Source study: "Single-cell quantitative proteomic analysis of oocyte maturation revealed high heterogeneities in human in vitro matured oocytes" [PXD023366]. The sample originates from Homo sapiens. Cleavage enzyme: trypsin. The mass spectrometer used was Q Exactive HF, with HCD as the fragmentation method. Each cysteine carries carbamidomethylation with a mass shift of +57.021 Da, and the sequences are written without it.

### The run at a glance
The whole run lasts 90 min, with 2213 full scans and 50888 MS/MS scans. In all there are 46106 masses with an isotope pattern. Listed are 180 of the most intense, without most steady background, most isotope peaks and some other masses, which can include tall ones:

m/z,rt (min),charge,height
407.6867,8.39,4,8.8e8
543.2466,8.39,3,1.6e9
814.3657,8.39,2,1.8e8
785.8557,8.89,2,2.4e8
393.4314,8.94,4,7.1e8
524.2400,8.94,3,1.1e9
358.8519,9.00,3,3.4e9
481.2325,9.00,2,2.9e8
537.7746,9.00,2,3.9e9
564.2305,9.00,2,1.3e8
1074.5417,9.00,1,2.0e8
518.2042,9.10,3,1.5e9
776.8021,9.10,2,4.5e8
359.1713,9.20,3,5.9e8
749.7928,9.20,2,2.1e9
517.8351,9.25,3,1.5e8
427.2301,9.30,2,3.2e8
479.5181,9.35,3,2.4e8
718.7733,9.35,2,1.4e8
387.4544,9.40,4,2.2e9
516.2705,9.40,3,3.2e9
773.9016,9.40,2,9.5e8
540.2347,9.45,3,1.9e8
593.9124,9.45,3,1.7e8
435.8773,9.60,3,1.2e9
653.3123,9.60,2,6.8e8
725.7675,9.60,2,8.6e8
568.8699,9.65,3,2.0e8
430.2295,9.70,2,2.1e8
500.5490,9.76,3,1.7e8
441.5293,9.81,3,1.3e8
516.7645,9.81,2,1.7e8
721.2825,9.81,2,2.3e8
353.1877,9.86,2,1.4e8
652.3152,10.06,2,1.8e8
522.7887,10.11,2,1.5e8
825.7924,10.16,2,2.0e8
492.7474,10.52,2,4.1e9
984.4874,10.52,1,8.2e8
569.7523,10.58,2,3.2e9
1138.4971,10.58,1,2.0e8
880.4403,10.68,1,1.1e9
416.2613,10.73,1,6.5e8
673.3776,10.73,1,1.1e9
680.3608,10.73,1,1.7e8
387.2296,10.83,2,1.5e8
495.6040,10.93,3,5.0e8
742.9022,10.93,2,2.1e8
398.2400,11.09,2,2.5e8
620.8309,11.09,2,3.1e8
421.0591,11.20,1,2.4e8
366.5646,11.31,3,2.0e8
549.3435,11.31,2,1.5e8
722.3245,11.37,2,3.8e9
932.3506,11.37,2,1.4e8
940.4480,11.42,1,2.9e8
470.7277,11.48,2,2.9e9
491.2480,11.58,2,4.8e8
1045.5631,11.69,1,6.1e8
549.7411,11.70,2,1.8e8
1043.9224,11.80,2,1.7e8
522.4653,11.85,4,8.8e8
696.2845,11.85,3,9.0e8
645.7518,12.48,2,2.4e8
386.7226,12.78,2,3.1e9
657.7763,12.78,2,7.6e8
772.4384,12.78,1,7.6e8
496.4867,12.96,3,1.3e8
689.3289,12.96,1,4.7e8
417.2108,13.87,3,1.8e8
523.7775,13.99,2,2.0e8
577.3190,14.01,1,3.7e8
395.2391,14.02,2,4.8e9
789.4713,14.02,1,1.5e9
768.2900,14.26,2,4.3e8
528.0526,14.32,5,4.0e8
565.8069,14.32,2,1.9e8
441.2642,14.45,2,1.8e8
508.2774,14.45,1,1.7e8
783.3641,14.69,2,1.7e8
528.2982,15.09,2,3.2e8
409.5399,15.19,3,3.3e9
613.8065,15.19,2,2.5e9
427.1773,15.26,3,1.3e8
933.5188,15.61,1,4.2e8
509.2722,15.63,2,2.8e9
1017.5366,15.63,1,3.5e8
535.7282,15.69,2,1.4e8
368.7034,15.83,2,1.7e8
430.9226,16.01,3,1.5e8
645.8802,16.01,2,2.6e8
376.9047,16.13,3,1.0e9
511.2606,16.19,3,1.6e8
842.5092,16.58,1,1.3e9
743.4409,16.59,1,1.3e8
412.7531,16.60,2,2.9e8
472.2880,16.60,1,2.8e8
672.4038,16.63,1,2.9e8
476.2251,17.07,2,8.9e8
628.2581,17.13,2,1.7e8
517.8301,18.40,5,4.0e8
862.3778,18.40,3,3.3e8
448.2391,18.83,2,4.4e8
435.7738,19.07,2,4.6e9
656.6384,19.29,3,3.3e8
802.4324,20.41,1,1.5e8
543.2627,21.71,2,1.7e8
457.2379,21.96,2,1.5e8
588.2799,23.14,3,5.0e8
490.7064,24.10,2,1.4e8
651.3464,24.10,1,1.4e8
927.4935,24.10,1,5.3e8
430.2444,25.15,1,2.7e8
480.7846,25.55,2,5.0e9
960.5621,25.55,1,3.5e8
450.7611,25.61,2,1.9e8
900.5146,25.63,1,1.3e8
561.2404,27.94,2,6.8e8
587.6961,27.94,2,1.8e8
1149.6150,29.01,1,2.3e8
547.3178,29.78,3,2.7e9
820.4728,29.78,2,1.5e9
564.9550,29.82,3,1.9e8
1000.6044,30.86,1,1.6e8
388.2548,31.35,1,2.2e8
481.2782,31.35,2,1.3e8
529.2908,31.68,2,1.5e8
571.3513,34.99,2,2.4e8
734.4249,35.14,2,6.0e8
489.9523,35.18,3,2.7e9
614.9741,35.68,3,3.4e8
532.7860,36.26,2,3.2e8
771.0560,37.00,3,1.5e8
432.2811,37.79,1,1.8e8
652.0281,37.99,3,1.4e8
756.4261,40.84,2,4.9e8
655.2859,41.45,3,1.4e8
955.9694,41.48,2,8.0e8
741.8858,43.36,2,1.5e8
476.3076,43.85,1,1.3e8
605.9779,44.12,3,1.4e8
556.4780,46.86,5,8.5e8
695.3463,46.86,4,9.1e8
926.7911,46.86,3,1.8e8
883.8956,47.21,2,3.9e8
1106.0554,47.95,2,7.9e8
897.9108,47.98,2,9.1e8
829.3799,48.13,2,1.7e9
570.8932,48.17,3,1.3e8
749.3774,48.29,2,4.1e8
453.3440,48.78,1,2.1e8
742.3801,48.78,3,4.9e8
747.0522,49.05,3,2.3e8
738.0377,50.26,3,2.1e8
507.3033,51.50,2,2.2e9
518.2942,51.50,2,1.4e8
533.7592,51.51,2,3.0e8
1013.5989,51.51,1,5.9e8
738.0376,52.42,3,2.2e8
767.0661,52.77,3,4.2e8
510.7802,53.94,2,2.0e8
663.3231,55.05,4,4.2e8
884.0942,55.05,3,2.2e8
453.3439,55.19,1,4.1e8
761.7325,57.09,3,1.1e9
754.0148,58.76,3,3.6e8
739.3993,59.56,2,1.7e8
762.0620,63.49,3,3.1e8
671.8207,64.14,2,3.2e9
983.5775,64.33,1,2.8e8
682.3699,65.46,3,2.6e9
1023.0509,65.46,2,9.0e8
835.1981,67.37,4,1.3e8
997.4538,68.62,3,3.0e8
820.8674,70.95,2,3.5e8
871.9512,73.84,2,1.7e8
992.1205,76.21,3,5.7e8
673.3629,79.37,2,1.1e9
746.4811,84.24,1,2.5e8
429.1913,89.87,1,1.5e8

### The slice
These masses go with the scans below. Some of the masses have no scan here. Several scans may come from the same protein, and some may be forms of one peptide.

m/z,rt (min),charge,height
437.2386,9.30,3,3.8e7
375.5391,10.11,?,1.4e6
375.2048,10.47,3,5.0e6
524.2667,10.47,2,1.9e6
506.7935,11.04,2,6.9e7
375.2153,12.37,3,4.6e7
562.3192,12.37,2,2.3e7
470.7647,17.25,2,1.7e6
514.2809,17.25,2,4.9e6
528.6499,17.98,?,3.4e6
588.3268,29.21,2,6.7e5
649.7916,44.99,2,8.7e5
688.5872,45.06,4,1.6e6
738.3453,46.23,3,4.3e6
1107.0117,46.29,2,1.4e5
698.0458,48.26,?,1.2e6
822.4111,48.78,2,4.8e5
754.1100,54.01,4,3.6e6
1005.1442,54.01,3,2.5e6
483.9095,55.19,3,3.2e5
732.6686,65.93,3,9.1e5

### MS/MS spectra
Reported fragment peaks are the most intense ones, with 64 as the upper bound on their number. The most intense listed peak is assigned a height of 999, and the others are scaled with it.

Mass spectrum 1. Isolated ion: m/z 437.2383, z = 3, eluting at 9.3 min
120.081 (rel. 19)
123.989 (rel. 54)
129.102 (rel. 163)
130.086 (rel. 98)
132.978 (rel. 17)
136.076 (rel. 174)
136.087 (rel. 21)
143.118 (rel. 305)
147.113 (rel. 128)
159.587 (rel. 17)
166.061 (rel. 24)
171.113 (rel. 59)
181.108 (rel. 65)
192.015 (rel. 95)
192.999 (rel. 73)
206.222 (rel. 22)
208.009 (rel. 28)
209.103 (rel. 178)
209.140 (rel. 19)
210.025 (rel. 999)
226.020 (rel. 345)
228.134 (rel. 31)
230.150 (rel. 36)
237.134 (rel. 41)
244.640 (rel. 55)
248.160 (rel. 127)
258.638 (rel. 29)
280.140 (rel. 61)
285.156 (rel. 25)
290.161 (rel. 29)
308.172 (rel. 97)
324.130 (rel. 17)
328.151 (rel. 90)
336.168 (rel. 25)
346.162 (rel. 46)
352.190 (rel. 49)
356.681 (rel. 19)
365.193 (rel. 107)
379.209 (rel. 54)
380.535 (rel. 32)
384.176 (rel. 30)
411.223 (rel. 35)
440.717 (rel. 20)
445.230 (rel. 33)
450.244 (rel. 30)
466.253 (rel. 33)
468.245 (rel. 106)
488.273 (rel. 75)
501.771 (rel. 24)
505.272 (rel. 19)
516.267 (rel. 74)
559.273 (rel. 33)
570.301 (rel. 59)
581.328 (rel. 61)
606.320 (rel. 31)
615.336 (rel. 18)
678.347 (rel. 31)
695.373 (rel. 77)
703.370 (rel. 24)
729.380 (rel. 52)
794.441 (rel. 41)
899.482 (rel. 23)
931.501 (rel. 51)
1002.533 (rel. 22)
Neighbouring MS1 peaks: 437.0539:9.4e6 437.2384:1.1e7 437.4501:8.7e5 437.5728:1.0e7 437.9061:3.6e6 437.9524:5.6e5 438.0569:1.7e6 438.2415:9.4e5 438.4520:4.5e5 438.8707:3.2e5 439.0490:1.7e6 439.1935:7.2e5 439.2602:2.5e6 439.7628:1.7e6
Peak identities: 147.113: y1 +K; 248.160: y2 +T; 411.223: y3 +Y; 468.245: y4 +G; 581.328: y5 +L; 695.373: y6 +N; 794.441: y7 +V; 931.501: y8 +H; 466.253: y8++; 1002.533: y9 +A; 501.771: y9++; 570.301: y10++ +H; 380.535: y10+++; 171.113: b2 +AV; 308.172: b3 +H; 379.209: b4 +A; 516.267: b5 +H; 258.638: b5++; 615.336: b6 +V; 729.380: b7 +N; 365.193: b7++; 899.482: b9 +LG; 450.244: b9++; 129.102: y1-H2O; 130.086: y1-NH3; 230.150: y2-H2O; 678.347: y6-NH3; 290.161: b3-H2O; 356.681: b7-NH3++; 143.118: a2; 488.273: a5; 181.108: int HA-CO; 209.103: int HA; 209.140: int VH-CO; 228.134: int NL; 237.134: int VH; 285.156: int NLG; 346.162: int HAH; 445.230: int VHAH; 136.076: immonium Y
Leading candidate: AVHAHVNLGYTK
ID confidence: 99%
From: Protein NipSnap homolog 3A (NIPSNAP3A, Q9UFN0)

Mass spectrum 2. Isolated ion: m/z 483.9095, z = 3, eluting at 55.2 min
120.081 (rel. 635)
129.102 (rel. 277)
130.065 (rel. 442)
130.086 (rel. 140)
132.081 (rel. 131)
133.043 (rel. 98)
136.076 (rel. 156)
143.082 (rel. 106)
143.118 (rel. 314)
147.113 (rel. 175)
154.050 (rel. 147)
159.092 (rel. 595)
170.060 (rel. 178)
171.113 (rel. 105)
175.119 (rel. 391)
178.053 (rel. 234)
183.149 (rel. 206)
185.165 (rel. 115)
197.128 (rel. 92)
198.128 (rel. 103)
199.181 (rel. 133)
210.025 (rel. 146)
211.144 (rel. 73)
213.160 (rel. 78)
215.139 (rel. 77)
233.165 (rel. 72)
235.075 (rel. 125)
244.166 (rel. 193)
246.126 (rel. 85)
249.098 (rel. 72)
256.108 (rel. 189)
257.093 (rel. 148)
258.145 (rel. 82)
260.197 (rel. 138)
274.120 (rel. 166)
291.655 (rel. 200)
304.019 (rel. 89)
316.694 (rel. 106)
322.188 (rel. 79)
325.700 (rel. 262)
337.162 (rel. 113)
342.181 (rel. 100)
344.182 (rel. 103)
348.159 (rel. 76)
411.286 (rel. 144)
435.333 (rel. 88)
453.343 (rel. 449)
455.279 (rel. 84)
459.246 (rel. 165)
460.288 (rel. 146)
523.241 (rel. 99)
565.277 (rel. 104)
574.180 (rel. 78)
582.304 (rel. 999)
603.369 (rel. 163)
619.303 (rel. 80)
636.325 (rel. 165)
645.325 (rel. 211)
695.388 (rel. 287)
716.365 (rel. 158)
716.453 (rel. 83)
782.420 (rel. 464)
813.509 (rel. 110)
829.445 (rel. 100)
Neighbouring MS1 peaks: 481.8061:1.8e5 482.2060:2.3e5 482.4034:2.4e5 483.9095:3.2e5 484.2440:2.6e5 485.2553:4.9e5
Peak identities: 175.119: y1 +R; 459.246: y3 +FH; 645.325: y4 +W; 716.365: y5 +A; 829.445: y6 +L; 235.075: b2 +SM(+15.99); 348.159: b3 +L; 120.081: immonium F; 133.043: immonium C(cam); 159.092: immonium W
Leading candidate: SM(+15.99)LLCLAWFHR
ID confidence: 98%
From: Oocyte-expressed protein homolog (OOEP, A6NGQ2)

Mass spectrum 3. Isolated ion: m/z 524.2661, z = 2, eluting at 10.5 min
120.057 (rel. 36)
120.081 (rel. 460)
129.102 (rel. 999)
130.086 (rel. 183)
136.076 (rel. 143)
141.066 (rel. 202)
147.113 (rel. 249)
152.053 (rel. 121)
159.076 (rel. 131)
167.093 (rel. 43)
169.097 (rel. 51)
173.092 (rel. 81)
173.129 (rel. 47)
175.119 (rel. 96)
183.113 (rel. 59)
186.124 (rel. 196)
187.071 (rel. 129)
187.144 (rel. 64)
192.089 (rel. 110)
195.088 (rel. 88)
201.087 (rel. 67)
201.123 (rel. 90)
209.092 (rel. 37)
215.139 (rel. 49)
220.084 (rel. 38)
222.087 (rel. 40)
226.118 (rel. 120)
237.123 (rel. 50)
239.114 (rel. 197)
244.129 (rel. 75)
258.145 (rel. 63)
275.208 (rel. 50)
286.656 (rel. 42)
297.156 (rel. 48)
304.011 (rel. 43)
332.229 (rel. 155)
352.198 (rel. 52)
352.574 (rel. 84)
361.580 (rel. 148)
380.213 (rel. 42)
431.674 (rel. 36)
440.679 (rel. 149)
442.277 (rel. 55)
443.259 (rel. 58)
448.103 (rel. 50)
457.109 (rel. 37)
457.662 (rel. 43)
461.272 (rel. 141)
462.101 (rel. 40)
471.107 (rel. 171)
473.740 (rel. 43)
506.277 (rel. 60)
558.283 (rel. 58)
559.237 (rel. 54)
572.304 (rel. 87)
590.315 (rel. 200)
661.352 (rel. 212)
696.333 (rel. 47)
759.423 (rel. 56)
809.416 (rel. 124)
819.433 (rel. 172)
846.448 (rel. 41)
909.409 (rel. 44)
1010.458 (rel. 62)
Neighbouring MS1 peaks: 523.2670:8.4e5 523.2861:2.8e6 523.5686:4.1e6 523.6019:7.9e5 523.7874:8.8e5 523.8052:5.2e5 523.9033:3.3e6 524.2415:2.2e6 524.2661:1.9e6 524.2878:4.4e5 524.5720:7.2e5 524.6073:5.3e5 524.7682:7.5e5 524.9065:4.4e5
Peak identities: 147.113: y1 +K; 696.333: y6; 809.416: y7 +L; 473.740: y8++ +H; 239.114: b2 +TH; 352.198: b3 +L; 129.102: y1-H2O; 130.086: y1-NH3; 244.129: y2-NH3; 120.081: immonium F
Leading candidate: THLNFSSNK
ID confidence: 98%
From: NACHT, LRR and PYD domains-containing protein 13 (NLRP13, Q86W25)

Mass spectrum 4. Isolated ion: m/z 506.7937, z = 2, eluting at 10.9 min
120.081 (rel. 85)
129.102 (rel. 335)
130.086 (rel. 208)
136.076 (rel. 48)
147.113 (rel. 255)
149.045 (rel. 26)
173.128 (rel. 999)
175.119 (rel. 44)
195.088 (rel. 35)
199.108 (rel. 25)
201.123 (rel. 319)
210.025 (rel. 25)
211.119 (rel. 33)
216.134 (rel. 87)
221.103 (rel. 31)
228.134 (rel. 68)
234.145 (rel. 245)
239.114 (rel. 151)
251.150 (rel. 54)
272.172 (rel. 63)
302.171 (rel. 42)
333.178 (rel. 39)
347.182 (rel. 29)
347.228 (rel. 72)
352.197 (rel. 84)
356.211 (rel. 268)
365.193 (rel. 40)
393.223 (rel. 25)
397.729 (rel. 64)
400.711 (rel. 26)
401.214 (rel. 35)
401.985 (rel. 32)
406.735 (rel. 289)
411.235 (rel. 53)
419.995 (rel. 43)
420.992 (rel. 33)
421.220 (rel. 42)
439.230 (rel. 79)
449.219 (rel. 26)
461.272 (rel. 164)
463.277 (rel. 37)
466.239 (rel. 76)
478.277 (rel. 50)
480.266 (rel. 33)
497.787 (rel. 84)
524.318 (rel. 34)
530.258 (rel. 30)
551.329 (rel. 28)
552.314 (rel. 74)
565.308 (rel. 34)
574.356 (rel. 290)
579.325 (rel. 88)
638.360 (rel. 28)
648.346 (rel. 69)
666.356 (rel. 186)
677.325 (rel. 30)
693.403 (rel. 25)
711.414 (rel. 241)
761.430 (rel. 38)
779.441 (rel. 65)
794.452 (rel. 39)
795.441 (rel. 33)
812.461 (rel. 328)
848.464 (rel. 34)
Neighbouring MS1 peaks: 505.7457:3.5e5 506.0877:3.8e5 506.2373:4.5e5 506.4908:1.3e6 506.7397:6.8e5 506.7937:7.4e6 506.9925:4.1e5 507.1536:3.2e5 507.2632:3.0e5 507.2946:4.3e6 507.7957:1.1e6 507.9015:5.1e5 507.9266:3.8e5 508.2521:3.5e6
Peak identities: 147.113: y1 +K; 234.145: y2 +S; 347.228: y3 +L; 461.272: y4 +N; 574.356: y5 +L; 711.414: y6 +H; 356.211: y6++; 812.461: y7 +T; 406.735: y7++; 463.277: y8++ +L; 201.123: b2 +SL; 302.171: b3 +T; 439.230: b4 +H; 552.314: b5 +L; 666.356: b6 +N; 779.441: b7 +L; 129.102: y1-H2O; 130.086: y1-NH3; 216.134: y2-H2O; 693.403: y6-H2O; 794.452: y7-H2O; 795.441: y7-NH3; 397.729: y7-H2O++; 421.220: b4-H2O; 648.346: b6-H2O; 761.430: b7-H2O; 848.464: b8-H2O; 173.128: a2; 411.235: a4; 524.318: a5; 638.360: a6; 497.787: p-H2O++; 211.119: int TH-CO; 221.103: int TH-H2O; 228.134: int LN; 239.114: int TH; 251.150: int HL; 352.197: int LTH; 365.193: int HLN; 466.239: int THLN; 478.277: int HLNL
Leading candidate: SLTHLNLSK
ID confidence: 99%
From: NACHT, LRR and PYD domains-containing protein 13 (NLRP13, Q86W25)

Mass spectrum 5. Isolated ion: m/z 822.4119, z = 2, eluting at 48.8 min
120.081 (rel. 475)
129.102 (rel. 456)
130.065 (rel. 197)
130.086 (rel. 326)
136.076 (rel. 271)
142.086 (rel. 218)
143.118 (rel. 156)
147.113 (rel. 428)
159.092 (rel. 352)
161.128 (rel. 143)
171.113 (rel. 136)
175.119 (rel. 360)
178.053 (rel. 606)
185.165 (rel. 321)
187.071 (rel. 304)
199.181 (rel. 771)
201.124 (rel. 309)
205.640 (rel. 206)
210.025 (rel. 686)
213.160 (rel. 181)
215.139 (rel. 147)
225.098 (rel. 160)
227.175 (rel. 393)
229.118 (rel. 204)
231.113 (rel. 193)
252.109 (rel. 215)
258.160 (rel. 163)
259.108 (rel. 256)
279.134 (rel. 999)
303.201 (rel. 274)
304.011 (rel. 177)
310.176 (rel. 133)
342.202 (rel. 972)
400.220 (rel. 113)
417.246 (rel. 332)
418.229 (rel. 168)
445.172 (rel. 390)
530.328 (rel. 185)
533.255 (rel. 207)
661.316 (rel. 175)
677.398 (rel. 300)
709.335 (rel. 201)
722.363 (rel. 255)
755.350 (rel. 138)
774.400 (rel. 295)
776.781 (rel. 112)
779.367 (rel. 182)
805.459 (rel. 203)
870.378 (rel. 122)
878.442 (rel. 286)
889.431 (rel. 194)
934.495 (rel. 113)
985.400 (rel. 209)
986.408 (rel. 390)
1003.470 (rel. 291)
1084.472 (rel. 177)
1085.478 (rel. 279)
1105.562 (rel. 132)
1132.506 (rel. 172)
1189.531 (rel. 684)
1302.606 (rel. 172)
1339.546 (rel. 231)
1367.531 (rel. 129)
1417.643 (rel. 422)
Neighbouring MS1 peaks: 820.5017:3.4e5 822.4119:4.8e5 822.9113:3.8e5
Peak identities: 147.113: y1 +K; 303.201: y3 +GV; 418.229: y4 +D; 533.255: y5 +D; 661.316: y6 +Q; 774.400: y7 +L; 889.431: y8 +D; 1003.470: y9 +N; 1132.506: y10 +E; 1189.531: y11 +G; 1302.606: y12 +L; 1417.643: y13 +D; 227.175: b2 +IL; 342.202: b3 +D; 129.102: y1-H2O; 130.086: y1-NH3; 400.220: y4-H2O; 199.181: a2
Leading candidate: ILDLGENDLQDDGVK
ID confidence: 99%
From: NACHT, LRR and PYD domains-containing protein 13 (NLRP13, Q86W25)

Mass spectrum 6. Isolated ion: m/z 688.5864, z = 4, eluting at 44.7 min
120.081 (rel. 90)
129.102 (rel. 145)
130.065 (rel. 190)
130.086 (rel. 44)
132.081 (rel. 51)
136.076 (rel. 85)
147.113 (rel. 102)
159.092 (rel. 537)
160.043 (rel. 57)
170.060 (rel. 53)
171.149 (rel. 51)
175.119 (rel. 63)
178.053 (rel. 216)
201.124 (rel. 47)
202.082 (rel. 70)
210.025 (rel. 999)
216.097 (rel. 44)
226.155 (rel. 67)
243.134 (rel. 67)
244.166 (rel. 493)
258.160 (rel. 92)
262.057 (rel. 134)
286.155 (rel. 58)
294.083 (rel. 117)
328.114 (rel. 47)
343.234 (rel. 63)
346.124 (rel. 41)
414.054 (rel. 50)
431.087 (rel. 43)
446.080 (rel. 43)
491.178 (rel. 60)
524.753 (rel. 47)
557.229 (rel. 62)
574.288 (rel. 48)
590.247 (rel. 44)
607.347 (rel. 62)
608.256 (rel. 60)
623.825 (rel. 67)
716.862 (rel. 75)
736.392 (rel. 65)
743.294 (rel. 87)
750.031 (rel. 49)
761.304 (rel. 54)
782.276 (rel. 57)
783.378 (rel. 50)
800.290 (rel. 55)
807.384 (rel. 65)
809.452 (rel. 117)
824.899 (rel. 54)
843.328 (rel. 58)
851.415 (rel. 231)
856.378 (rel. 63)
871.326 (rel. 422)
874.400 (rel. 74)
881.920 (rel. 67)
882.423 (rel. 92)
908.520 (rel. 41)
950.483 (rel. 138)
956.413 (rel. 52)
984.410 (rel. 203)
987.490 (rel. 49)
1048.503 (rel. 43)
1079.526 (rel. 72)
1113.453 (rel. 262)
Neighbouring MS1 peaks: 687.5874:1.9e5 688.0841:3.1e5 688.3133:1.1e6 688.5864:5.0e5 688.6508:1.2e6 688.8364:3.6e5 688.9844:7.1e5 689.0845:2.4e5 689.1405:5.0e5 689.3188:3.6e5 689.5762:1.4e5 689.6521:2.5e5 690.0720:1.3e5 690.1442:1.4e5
Peak identities: 147.113: y1 +K; 244.166: y2 +P; 343.234: y3 +V; 574.288: y9++; 623.825: y10++ +V; 129.102: y1-H2O; 130.086: y1-NH3; 226.155: y2-H2O; 984.410: b8-CH4SO; 120.081: immonium F; 159.092: immonium W
Leading candidate: AFDRHCNM(+15.99)VLENVKEMWTEVPK picked at isotope +2
ID confidence: 45%
Other candidates: AFDRHCNMVLENVKEM(+15.99)WTEVPK picked at isotope +2 (confidence 5%)
The fragments leave the site open.
From: Small nuclear ribonucleoprotein Sm D2 (SNRPD2, P62316), if the peptide is right

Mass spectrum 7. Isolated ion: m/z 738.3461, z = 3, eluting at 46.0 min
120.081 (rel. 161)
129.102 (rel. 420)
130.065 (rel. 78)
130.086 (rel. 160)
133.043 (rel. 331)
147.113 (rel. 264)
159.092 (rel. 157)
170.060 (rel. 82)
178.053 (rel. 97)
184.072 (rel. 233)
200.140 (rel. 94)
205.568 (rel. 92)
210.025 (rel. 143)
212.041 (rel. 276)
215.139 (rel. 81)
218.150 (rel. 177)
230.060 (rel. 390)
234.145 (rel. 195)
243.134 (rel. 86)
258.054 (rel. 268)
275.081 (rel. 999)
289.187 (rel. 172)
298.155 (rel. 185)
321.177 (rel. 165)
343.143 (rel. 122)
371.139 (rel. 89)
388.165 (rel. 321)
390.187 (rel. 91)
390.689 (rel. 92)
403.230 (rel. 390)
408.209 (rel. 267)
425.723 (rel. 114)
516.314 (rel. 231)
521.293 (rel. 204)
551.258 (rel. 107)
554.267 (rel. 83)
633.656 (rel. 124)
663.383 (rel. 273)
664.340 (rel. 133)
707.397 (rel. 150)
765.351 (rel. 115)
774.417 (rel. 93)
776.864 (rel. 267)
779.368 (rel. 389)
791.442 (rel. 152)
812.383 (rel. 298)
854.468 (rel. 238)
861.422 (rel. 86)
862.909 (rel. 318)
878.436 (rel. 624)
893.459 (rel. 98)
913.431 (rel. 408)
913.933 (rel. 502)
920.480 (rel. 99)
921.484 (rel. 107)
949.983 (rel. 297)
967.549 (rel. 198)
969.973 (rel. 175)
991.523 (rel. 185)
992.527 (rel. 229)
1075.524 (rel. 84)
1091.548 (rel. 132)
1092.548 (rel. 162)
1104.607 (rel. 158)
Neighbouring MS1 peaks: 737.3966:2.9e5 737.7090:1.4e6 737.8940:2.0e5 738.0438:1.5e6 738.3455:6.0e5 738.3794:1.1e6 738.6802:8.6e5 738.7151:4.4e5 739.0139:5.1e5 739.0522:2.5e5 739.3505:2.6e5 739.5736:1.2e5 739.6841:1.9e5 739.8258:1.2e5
Peak identities: 147.113: y1 +K; 234.145: y2 +S; 321.177: y3 +S; 408.209: y4 +S; 521.293: y5 +L; 707.397: y7 +SV; 854.468: y8 +F; 967.549: y9 +L; 1104.607: y10 +H; 776.864: y13++ +CCQ; 812.383: y14++ +A; 862.909: y15++ +T; 913.431: y16++ +T; 969.973: y17++ +L; 275.081: b2 +CN; 388.165: b3 +L; 129.102: y1-H2O; 130.086: y1-NH3; 258.054: b2-NH3; 371.139: b3-NH3; 133.043: a1; 215.139: int LT; 120.081: immonium F; 913.933: y16++ M+1
Leading candidate: CNLTTACCQHLFSVLSSSK
ID confidence: 99%
From: NACHT, LRR and PYD domains-containing protein 13 (NLRP13, Q86W25)
Looks chimeric with: LGEHNIDVLEGNEQFINAAK (3+), giving 218.150: y2; 289.187: y3; 403.230: y4; 516.314: y5; 551.258: b5; 663.383: y6; 664.340: b6; 779.368: b7; 791.442: y7; 878.436: b8; 920.480: y8; 991.523: b9; 1091.548: y10

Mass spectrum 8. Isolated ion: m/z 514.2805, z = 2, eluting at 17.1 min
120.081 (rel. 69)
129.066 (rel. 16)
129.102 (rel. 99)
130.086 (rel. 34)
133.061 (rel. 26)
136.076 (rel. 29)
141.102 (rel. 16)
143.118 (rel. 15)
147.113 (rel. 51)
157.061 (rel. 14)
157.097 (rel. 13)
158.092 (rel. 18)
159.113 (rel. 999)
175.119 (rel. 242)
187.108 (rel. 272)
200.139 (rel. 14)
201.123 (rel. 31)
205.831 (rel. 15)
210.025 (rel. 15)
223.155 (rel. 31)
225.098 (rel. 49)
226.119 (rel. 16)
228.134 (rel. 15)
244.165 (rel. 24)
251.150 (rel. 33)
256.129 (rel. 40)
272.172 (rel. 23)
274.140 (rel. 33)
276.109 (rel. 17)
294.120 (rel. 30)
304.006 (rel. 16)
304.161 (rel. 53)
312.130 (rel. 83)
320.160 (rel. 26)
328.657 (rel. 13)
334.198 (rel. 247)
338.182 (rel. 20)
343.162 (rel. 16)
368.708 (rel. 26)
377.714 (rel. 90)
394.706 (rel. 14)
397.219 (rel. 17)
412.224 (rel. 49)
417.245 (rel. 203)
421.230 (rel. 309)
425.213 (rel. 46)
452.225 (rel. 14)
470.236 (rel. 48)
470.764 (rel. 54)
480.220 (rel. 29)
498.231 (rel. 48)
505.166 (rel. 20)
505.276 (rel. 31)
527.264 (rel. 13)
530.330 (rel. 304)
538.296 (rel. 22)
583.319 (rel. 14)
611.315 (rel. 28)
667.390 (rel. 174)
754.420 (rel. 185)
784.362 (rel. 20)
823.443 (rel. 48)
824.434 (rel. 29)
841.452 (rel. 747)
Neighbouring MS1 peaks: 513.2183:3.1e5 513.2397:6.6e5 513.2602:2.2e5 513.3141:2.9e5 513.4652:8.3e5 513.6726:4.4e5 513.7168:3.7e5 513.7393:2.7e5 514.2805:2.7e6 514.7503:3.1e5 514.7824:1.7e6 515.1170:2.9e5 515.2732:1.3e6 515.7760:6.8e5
Peak identities: 175.119: y1 +R; 304.161: y2 +E; 417.245: y3 +L; 530.330: y4 +I; 667.390: y5 +H; 334.198: y5++; 754.420: y6 +S; 377.714: y6++; 841.452: y7 +S; 421.230: y7++; 470.764: y8++ +V; 187.108: b2 +SV; 274.140: b3 +S; 498.231: b5 +SH; 611.315: b6 +I; 158.092: y1-NH3; 368.708: y6-H2O++; 823.443: y7-H2O; 412.224: y7-H2O++; 256.129: b3-H2O; 343.162: b4-H2O; 480.220: b5-H2O; 159.113: a2; 470.236: a5; 583.319: a6; 505.276: p-H2O++; 223.155: int HI-CO; 225.098: int SH; 251.150: int HI; 294.120: int SSH-H2O; 312.130: int SSH; 338.182: int SHI; 425.213: int SSHI
Leading candidate: SVSSHILER
ID confidence: 99%
From: NACHT, LRR and PYD domains-containing protein 13 (NLRP13, Q86W25)

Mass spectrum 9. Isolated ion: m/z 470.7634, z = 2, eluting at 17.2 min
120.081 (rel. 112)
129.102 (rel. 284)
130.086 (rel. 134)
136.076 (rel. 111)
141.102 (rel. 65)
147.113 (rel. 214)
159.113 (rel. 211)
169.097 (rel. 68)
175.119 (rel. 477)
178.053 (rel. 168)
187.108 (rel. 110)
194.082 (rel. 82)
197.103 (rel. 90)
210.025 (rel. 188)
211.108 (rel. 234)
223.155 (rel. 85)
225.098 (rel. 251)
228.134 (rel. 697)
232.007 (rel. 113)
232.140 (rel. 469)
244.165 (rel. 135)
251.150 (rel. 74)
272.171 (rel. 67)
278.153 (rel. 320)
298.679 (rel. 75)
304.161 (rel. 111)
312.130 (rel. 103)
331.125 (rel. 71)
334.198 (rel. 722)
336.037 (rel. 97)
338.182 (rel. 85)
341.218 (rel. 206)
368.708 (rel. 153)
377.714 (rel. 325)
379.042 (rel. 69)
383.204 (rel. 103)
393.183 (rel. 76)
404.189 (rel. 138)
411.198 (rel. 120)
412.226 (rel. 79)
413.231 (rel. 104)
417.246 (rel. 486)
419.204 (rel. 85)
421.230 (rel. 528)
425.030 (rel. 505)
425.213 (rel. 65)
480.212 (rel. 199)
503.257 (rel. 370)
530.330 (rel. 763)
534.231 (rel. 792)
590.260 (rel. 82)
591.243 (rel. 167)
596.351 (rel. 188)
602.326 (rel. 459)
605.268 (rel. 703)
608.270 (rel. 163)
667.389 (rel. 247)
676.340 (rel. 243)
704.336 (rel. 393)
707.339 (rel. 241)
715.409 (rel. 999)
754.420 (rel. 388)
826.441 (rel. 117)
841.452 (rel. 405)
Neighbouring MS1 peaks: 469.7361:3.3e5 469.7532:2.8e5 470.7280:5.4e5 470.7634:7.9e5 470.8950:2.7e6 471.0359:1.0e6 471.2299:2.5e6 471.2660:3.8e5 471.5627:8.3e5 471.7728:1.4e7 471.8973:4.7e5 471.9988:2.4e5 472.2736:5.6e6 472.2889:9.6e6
Compared with scan 8, the neutral mass is about 87.03 Da lighter. The two peak together, so the shorter may have broken off the longer in the ion source. The peaks in common include scan 8's y3, y4, y5, y5++, y6, y6++, y7 and y7++. Moved by the same mass: scan 8's b3 to 187.108 (b2 here), b5 to 411.198 (b4 here).
Peak identities: 175.119: y1 +R; 304.161: y2 +E; 417.246: y3 +L; 530.330: y4 +I; 667.389: y5 +H; 334.198: y5++; 754.420: y6 +S; 377.714: y6++; 841.452: y7 +S; 421.230: y7++; 187.108: b2 +VS; 411.198: b4 +SH; 368.708: y6-H2O++; 412.226: y7-H2O++; 169.097: b2-H2O; 159.113: a2; 383.204: a4; 312.130: int SSH; 338.182: int SHI; 425.213: int SSHI
Leading candidate: VSSHILER
ID confidence: 99%
From: NACHT, LRR and PYD domains-containing protein 13 (NLRP13, Q86W25)

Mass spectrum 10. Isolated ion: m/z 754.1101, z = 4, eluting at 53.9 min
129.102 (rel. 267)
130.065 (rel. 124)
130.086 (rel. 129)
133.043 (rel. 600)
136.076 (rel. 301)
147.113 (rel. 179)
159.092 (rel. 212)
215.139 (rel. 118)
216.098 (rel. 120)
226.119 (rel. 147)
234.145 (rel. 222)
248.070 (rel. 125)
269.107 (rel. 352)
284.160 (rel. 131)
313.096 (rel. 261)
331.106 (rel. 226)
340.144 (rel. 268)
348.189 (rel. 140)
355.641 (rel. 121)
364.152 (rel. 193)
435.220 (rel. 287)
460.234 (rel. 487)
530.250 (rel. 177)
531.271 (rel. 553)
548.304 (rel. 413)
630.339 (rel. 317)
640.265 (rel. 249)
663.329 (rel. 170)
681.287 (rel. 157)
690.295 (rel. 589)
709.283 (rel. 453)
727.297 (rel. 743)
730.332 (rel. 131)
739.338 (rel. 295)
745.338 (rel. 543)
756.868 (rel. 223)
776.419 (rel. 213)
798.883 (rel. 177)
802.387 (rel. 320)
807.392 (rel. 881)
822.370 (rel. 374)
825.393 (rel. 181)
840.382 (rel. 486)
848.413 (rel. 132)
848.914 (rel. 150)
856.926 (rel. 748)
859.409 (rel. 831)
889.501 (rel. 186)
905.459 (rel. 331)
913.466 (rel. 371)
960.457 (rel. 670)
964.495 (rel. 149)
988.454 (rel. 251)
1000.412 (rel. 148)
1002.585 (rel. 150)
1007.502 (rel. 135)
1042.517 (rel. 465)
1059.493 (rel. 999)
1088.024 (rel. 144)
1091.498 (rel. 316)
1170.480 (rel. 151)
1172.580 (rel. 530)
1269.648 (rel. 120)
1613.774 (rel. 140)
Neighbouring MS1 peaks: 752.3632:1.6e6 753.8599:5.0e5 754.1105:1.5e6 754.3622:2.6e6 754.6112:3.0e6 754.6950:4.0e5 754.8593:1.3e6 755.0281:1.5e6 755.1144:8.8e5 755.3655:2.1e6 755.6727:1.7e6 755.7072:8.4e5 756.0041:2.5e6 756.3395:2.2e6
Peak identities: 147.113: y1 +K; 234.145: y2 +S; 348.189: y3 +N; 435.220: y4 +S; 548.304: y5 +L; 663.329: y6 +D; 776.419: y7 +L; 905.459: y8 +E; 1042.517: y9 +H; 1269.648: y11 +NL; 756.868: y13++ +NE; 1613.774: y14 +T; 807.392: y14++; 856.926: y15++ +V; 913.466: y16++ +L; 1007.502: y18++ +ST; 269.107: b2 +MH; 340.144: b3 +A; 640.265: b5 +WN; 727.297: b6 +S; 364.152: b6++; 840.382: b7 +I; 1000.412: b8 +C; 129.102: y1-H2O; 130.086: y1-NH3; 798.883: y14-NH3++; 848.413: y15-NH3++; 709.283: b6-H2O; 355.641: b6-NH3++; 822.370: b7-H2O; 1170.480: b10-H2O; 215.139: int TL; 216.098: int TN; 248.070: int CS; 133.043: immonium C(cam); 159.092: immonium W; 848.914: y15-NH3++ M+1
Leading candidate: MHAWNSICSTLVTNENLHELDLSNSK
ID confidence: 99%
From: NACHT, LRR and PYD domains-containing protein 13 (NLRP13, Q86W25)

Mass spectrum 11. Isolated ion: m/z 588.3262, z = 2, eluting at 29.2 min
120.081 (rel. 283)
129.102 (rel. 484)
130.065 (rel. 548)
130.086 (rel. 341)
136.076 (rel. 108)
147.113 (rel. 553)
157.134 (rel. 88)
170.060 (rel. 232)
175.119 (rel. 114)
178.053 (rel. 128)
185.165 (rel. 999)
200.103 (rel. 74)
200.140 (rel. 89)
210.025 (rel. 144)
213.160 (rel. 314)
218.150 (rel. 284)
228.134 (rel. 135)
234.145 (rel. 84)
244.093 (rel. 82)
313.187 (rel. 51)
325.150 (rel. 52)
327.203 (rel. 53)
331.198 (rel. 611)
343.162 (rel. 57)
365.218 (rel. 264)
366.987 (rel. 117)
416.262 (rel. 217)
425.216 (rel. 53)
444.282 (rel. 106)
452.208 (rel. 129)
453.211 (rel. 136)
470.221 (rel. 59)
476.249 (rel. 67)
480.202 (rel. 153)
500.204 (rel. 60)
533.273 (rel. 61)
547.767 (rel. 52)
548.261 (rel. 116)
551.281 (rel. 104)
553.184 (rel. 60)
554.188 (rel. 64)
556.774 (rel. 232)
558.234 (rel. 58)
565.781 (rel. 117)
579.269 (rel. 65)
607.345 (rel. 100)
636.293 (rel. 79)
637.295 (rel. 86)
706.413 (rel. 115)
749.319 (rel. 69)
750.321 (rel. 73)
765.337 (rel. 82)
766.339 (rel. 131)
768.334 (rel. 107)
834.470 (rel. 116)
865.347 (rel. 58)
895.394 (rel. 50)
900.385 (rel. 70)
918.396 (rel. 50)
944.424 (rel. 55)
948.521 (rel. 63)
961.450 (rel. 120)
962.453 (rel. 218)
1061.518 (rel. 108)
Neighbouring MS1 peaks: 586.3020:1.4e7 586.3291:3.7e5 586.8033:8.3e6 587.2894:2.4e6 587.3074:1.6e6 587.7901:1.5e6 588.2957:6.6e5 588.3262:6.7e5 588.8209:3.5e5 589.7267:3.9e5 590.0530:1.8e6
Peak identities: 147.113: y1 +K; 234.145: y2 +S; 331.198: y3 +P; 444.282: y4 +L; 607.345: y5 +Y; 706.413: y6 +V; 834.470: y8 +GA; 948.521: y9 +N; 228.134: b3 +GGL; 129.102: y1-H2O; 130.086: y1-NH3; 313.187: y3-H2O; 325.150: b4-NH3; 453.211: b6-NH3; 200.140: a3; 136.076: immonium Y
Leading candidate: GGLNGAVYLPSK
ID confidence: 99%
From: Caprin-2 (CAPRIN2, Q6IMN6)

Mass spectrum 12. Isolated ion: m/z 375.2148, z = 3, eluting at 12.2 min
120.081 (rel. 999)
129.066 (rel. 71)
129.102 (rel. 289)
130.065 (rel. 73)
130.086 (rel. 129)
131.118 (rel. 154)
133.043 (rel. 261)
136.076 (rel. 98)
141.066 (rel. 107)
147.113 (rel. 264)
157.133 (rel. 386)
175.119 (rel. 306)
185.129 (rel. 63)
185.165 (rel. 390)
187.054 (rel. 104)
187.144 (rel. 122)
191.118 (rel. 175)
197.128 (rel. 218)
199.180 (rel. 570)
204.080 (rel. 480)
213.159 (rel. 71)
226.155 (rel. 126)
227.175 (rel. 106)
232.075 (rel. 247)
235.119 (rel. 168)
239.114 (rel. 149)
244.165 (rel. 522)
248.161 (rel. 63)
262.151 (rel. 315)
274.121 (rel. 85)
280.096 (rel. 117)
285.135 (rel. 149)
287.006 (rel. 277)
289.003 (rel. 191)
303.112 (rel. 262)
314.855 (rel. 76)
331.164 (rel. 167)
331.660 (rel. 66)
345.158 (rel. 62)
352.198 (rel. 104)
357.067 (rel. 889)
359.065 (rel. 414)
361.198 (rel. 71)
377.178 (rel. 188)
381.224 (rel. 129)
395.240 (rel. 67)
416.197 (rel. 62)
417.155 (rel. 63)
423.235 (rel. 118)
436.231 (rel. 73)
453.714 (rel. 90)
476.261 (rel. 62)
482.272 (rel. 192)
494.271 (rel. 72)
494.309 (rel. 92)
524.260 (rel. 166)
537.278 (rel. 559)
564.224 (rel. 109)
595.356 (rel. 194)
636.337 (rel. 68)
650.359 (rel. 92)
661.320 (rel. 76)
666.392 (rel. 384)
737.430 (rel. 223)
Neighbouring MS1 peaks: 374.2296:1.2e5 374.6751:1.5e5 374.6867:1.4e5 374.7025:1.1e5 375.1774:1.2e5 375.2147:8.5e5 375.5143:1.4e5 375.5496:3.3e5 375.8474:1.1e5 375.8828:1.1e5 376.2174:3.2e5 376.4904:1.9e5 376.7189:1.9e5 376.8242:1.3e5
Peak identities: 147.113: y1 +K; 244.165: y2 +P; 381.224: y3 +H; 191.118: y3++; 482.272: y4 +T; 595.356: y5 +L; 666.392: y6 +A; 737.430: y7 +A; 227.175: b2 +LL; 129.102: y1-H2O; 130.086: y1-NH3; 226.155: y2-H2O; 199.180: a2; 303.112: int CAA; 345.158: int LCA; 352.198: int LTH; 416.197: int LCAA; 423.235: int ALTH; 133.043: immonium C(cam)
Leading candidate: LLCAALTHPK
ID confidence: 99%
From: NACHT, LRR and PYD domains-containing protein 13 (NLRP13, Q86W25)

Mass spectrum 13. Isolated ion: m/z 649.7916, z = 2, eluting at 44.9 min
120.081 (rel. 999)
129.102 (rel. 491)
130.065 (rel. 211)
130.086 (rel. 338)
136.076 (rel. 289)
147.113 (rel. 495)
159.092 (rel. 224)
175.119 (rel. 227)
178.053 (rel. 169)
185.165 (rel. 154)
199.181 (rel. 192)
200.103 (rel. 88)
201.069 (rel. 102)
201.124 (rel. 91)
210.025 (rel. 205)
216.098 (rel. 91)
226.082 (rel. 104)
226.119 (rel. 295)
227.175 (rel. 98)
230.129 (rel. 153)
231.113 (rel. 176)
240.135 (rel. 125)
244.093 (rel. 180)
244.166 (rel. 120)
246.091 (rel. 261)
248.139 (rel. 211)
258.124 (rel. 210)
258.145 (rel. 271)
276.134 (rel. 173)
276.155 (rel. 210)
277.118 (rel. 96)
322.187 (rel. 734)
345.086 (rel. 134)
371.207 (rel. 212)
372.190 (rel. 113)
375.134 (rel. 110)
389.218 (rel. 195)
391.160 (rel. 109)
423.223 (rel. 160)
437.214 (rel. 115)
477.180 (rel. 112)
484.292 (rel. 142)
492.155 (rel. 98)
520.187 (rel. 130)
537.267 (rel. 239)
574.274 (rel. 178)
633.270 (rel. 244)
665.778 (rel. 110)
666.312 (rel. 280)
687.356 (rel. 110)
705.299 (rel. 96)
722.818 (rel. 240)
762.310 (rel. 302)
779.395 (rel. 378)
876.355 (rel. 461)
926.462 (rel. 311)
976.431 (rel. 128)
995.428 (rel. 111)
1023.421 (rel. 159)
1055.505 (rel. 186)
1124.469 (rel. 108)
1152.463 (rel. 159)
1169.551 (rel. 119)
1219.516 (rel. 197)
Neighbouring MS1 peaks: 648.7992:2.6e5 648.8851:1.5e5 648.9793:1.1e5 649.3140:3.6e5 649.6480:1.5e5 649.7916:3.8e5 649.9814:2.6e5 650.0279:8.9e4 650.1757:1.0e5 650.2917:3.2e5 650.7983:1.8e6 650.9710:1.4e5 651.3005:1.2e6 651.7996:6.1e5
Peak identities: 147.113: y1 +K; 276.155: y2 +E; 423.223: y3 +F; 537.267: y4 +N; 666.312: y5 +E; 779.395: y6 +L; 926.462: y7 +F; 520.187: b4; 633.270: b5 +L; 762.310: b6 +E; 876.355: b7 +N; 1023.421: b8 +F; 1152.463: b9 +E; 129.102: y1-H2O; 130.086: y1-NH3; 258.145: y2-H2O; 995.428: a8; 1124.469: a9; 372.190: int E(-18.01)FL; 391.160: int ENF; 120.081: immonium F
Leading candidate: M(+15.99)NE(-18.01)FLENFEK
ID confidence: 45%
From: Protein NipSnap homolog 3A (NIPSNAP3A, Q9UFN0), if the peptide is right

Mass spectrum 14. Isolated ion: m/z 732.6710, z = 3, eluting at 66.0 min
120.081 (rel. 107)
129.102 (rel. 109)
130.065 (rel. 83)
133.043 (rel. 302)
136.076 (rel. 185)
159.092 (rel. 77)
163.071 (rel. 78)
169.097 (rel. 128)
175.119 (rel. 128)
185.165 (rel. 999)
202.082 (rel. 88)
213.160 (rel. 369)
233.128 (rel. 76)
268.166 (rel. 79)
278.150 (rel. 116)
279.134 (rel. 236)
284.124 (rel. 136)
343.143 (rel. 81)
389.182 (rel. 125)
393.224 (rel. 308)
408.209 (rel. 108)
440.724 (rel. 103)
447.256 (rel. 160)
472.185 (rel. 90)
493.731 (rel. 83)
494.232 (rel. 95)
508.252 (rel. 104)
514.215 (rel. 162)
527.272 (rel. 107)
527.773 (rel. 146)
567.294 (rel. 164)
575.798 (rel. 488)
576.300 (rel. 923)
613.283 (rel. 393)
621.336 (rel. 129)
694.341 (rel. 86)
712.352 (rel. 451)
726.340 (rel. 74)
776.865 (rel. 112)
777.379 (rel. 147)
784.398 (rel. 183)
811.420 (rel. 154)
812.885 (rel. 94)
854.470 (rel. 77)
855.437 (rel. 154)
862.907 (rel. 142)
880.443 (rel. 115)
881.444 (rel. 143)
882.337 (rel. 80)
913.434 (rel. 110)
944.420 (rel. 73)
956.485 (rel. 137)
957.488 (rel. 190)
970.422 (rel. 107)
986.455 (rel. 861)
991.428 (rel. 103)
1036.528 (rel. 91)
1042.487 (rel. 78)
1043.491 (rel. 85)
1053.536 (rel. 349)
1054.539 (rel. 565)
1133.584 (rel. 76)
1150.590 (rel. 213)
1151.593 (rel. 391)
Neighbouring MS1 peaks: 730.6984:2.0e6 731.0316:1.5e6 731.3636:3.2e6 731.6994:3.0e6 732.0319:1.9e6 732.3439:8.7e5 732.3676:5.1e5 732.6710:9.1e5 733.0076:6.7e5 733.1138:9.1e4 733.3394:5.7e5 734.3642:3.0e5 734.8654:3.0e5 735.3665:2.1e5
Peak identities: 408.209: y4; 776.865: y13++; 862.907: y15++ +TA; 913.434: y16++ +T; 472.185: b4; 129.102: y1-H2O; 133.043: a1; 343.143: a3; 120.081: immonium F
Leading candidate: CN(-17.03)LTTACCQHLFSVLSSSK
ID confidence: 40%
From: NACHT, LRR and PYD domains-containing protein 13 (NLRP13, Q86W25), if the peptide is right

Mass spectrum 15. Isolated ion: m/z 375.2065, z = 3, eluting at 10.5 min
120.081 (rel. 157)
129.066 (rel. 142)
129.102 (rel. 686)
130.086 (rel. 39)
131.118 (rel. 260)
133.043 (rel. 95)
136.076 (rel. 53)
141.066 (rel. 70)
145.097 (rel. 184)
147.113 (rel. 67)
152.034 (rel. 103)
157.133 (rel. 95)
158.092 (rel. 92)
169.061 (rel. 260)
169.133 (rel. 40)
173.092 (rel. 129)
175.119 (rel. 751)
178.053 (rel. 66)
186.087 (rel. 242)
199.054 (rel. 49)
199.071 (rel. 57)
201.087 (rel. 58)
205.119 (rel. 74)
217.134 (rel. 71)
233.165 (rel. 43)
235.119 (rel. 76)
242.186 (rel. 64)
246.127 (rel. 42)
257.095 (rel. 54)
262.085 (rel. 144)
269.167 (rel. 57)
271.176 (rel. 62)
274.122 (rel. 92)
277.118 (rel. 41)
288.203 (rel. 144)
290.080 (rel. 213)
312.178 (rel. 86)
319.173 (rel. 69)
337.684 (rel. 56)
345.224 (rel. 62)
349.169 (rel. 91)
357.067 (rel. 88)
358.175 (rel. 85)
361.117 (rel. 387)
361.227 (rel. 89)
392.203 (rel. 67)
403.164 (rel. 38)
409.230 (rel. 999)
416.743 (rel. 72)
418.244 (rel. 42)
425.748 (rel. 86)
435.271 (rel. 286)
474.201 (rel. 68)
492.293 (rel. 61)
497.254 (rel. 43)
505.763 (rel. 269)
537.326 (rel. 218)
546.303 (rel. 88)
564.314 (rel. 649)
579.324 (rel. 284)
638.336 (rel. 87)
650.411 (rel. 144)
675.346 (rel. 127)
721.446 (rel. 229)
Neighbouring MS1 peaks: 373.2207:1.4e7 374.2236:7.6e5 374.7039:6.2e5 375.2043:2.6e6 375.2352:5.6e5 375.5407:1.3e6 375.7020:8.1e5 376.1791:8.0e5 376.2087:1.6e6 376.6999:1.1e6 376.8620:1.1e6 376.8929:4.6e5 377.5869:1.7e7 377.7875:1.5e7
Peak identities: 175.119: y1 +R; 312.178: y2 +H; 409.230: y3 +P; 205.119: y3++; 537.326: y4 +K; 269.167: y4++; 650.411: y5 +L; 721.446: y6 +A; 361.227: y6++; 425.748: y7++ +E; 505.763: y8++ +C; 274.122: b2 +LC; 403.164: b3 +E; 474.201: b4 +A; 158.092: y1-NH3; 392.203: y3-NH3; 416.743: y7-H2O++; 497.254: y8-NH3++; 246.127: a2; 361.117: int CEA; 133.043: immonium C(cam)
Leading candidate: LCEALKPHR
ID confidence: 99%
From: NACHT, LRR and PYD domains-containing protein 13 (NLRP13, Q86W25)

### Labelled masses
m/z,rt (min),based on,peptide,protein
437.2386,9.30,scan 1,AVHAHVNLGYTK,NIPSNAP3A
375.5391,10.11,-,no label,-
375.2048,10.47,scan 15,LCEALKPHR,NLRP13
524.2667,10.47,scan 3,THLNFSSNK,NLRP13
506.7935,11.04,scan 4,SLTHLNLSK,NLRP13
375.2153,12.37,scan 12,LLCAALTHPK,NLRP13
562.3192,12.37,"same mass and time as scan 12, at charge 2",LLCAALTHPK,NLRP13
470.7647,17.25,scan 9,VSSHILER,NLRP13
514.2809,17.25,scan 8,SVSSHILER,NLRP13
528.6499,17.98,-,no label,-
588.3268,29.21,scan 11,GGLNGAVYLPSK,CAPRIN2
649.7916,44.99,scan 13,M(+15.99)NE(-18.01)FLENFEK (only a guess),"NIPSNAP3A, if the peptide is right"
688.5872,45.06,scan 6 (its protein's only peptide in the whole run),AFDRHCNM(+15.99)VLENVKEMWTEVPK picked at isotope +2 (only a guess),"SNRPD2, if the peptide is right (rests on one peptide)"
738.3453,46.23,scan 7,CNLTTACCQHLFSVLSSSK,NLRP13
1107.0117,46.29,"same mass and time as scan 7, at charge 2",CNLTTACCQHLFSVLSSSK,NLRP13
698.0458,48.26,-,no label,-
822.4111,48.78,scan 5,ILDLGENDLQDDGVK,NLRP13
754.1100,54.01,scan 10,MHAWNSICSTLVTNENLHELDLSNSK,NLRP13
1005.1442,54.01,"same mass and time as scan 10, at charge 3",MHAWNSICSTLVTNENLHELDLSNSK,NLRP13
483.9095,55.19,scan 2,SM(+15.99)LLCLAWFHR,OOEP
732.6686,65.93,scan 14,CN(-17.03)LTTACCQHLFSVLSSSK (only a guess),"NLRP13, if the peptide is right"

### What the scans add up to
- Scans 3, 4, 5, 7, 8, 9, 10, 12 and 15: 9 peptides of NACHT, LRR and PYD domains-containing protein 13 (NLRP13, Q86W25). These scans cover residues 690-698, 712-737, 785-793, 857-866, 896-904, 956-970, 972-980 and 990-1008 of its 1043 residues. Scan 14 may belong here too.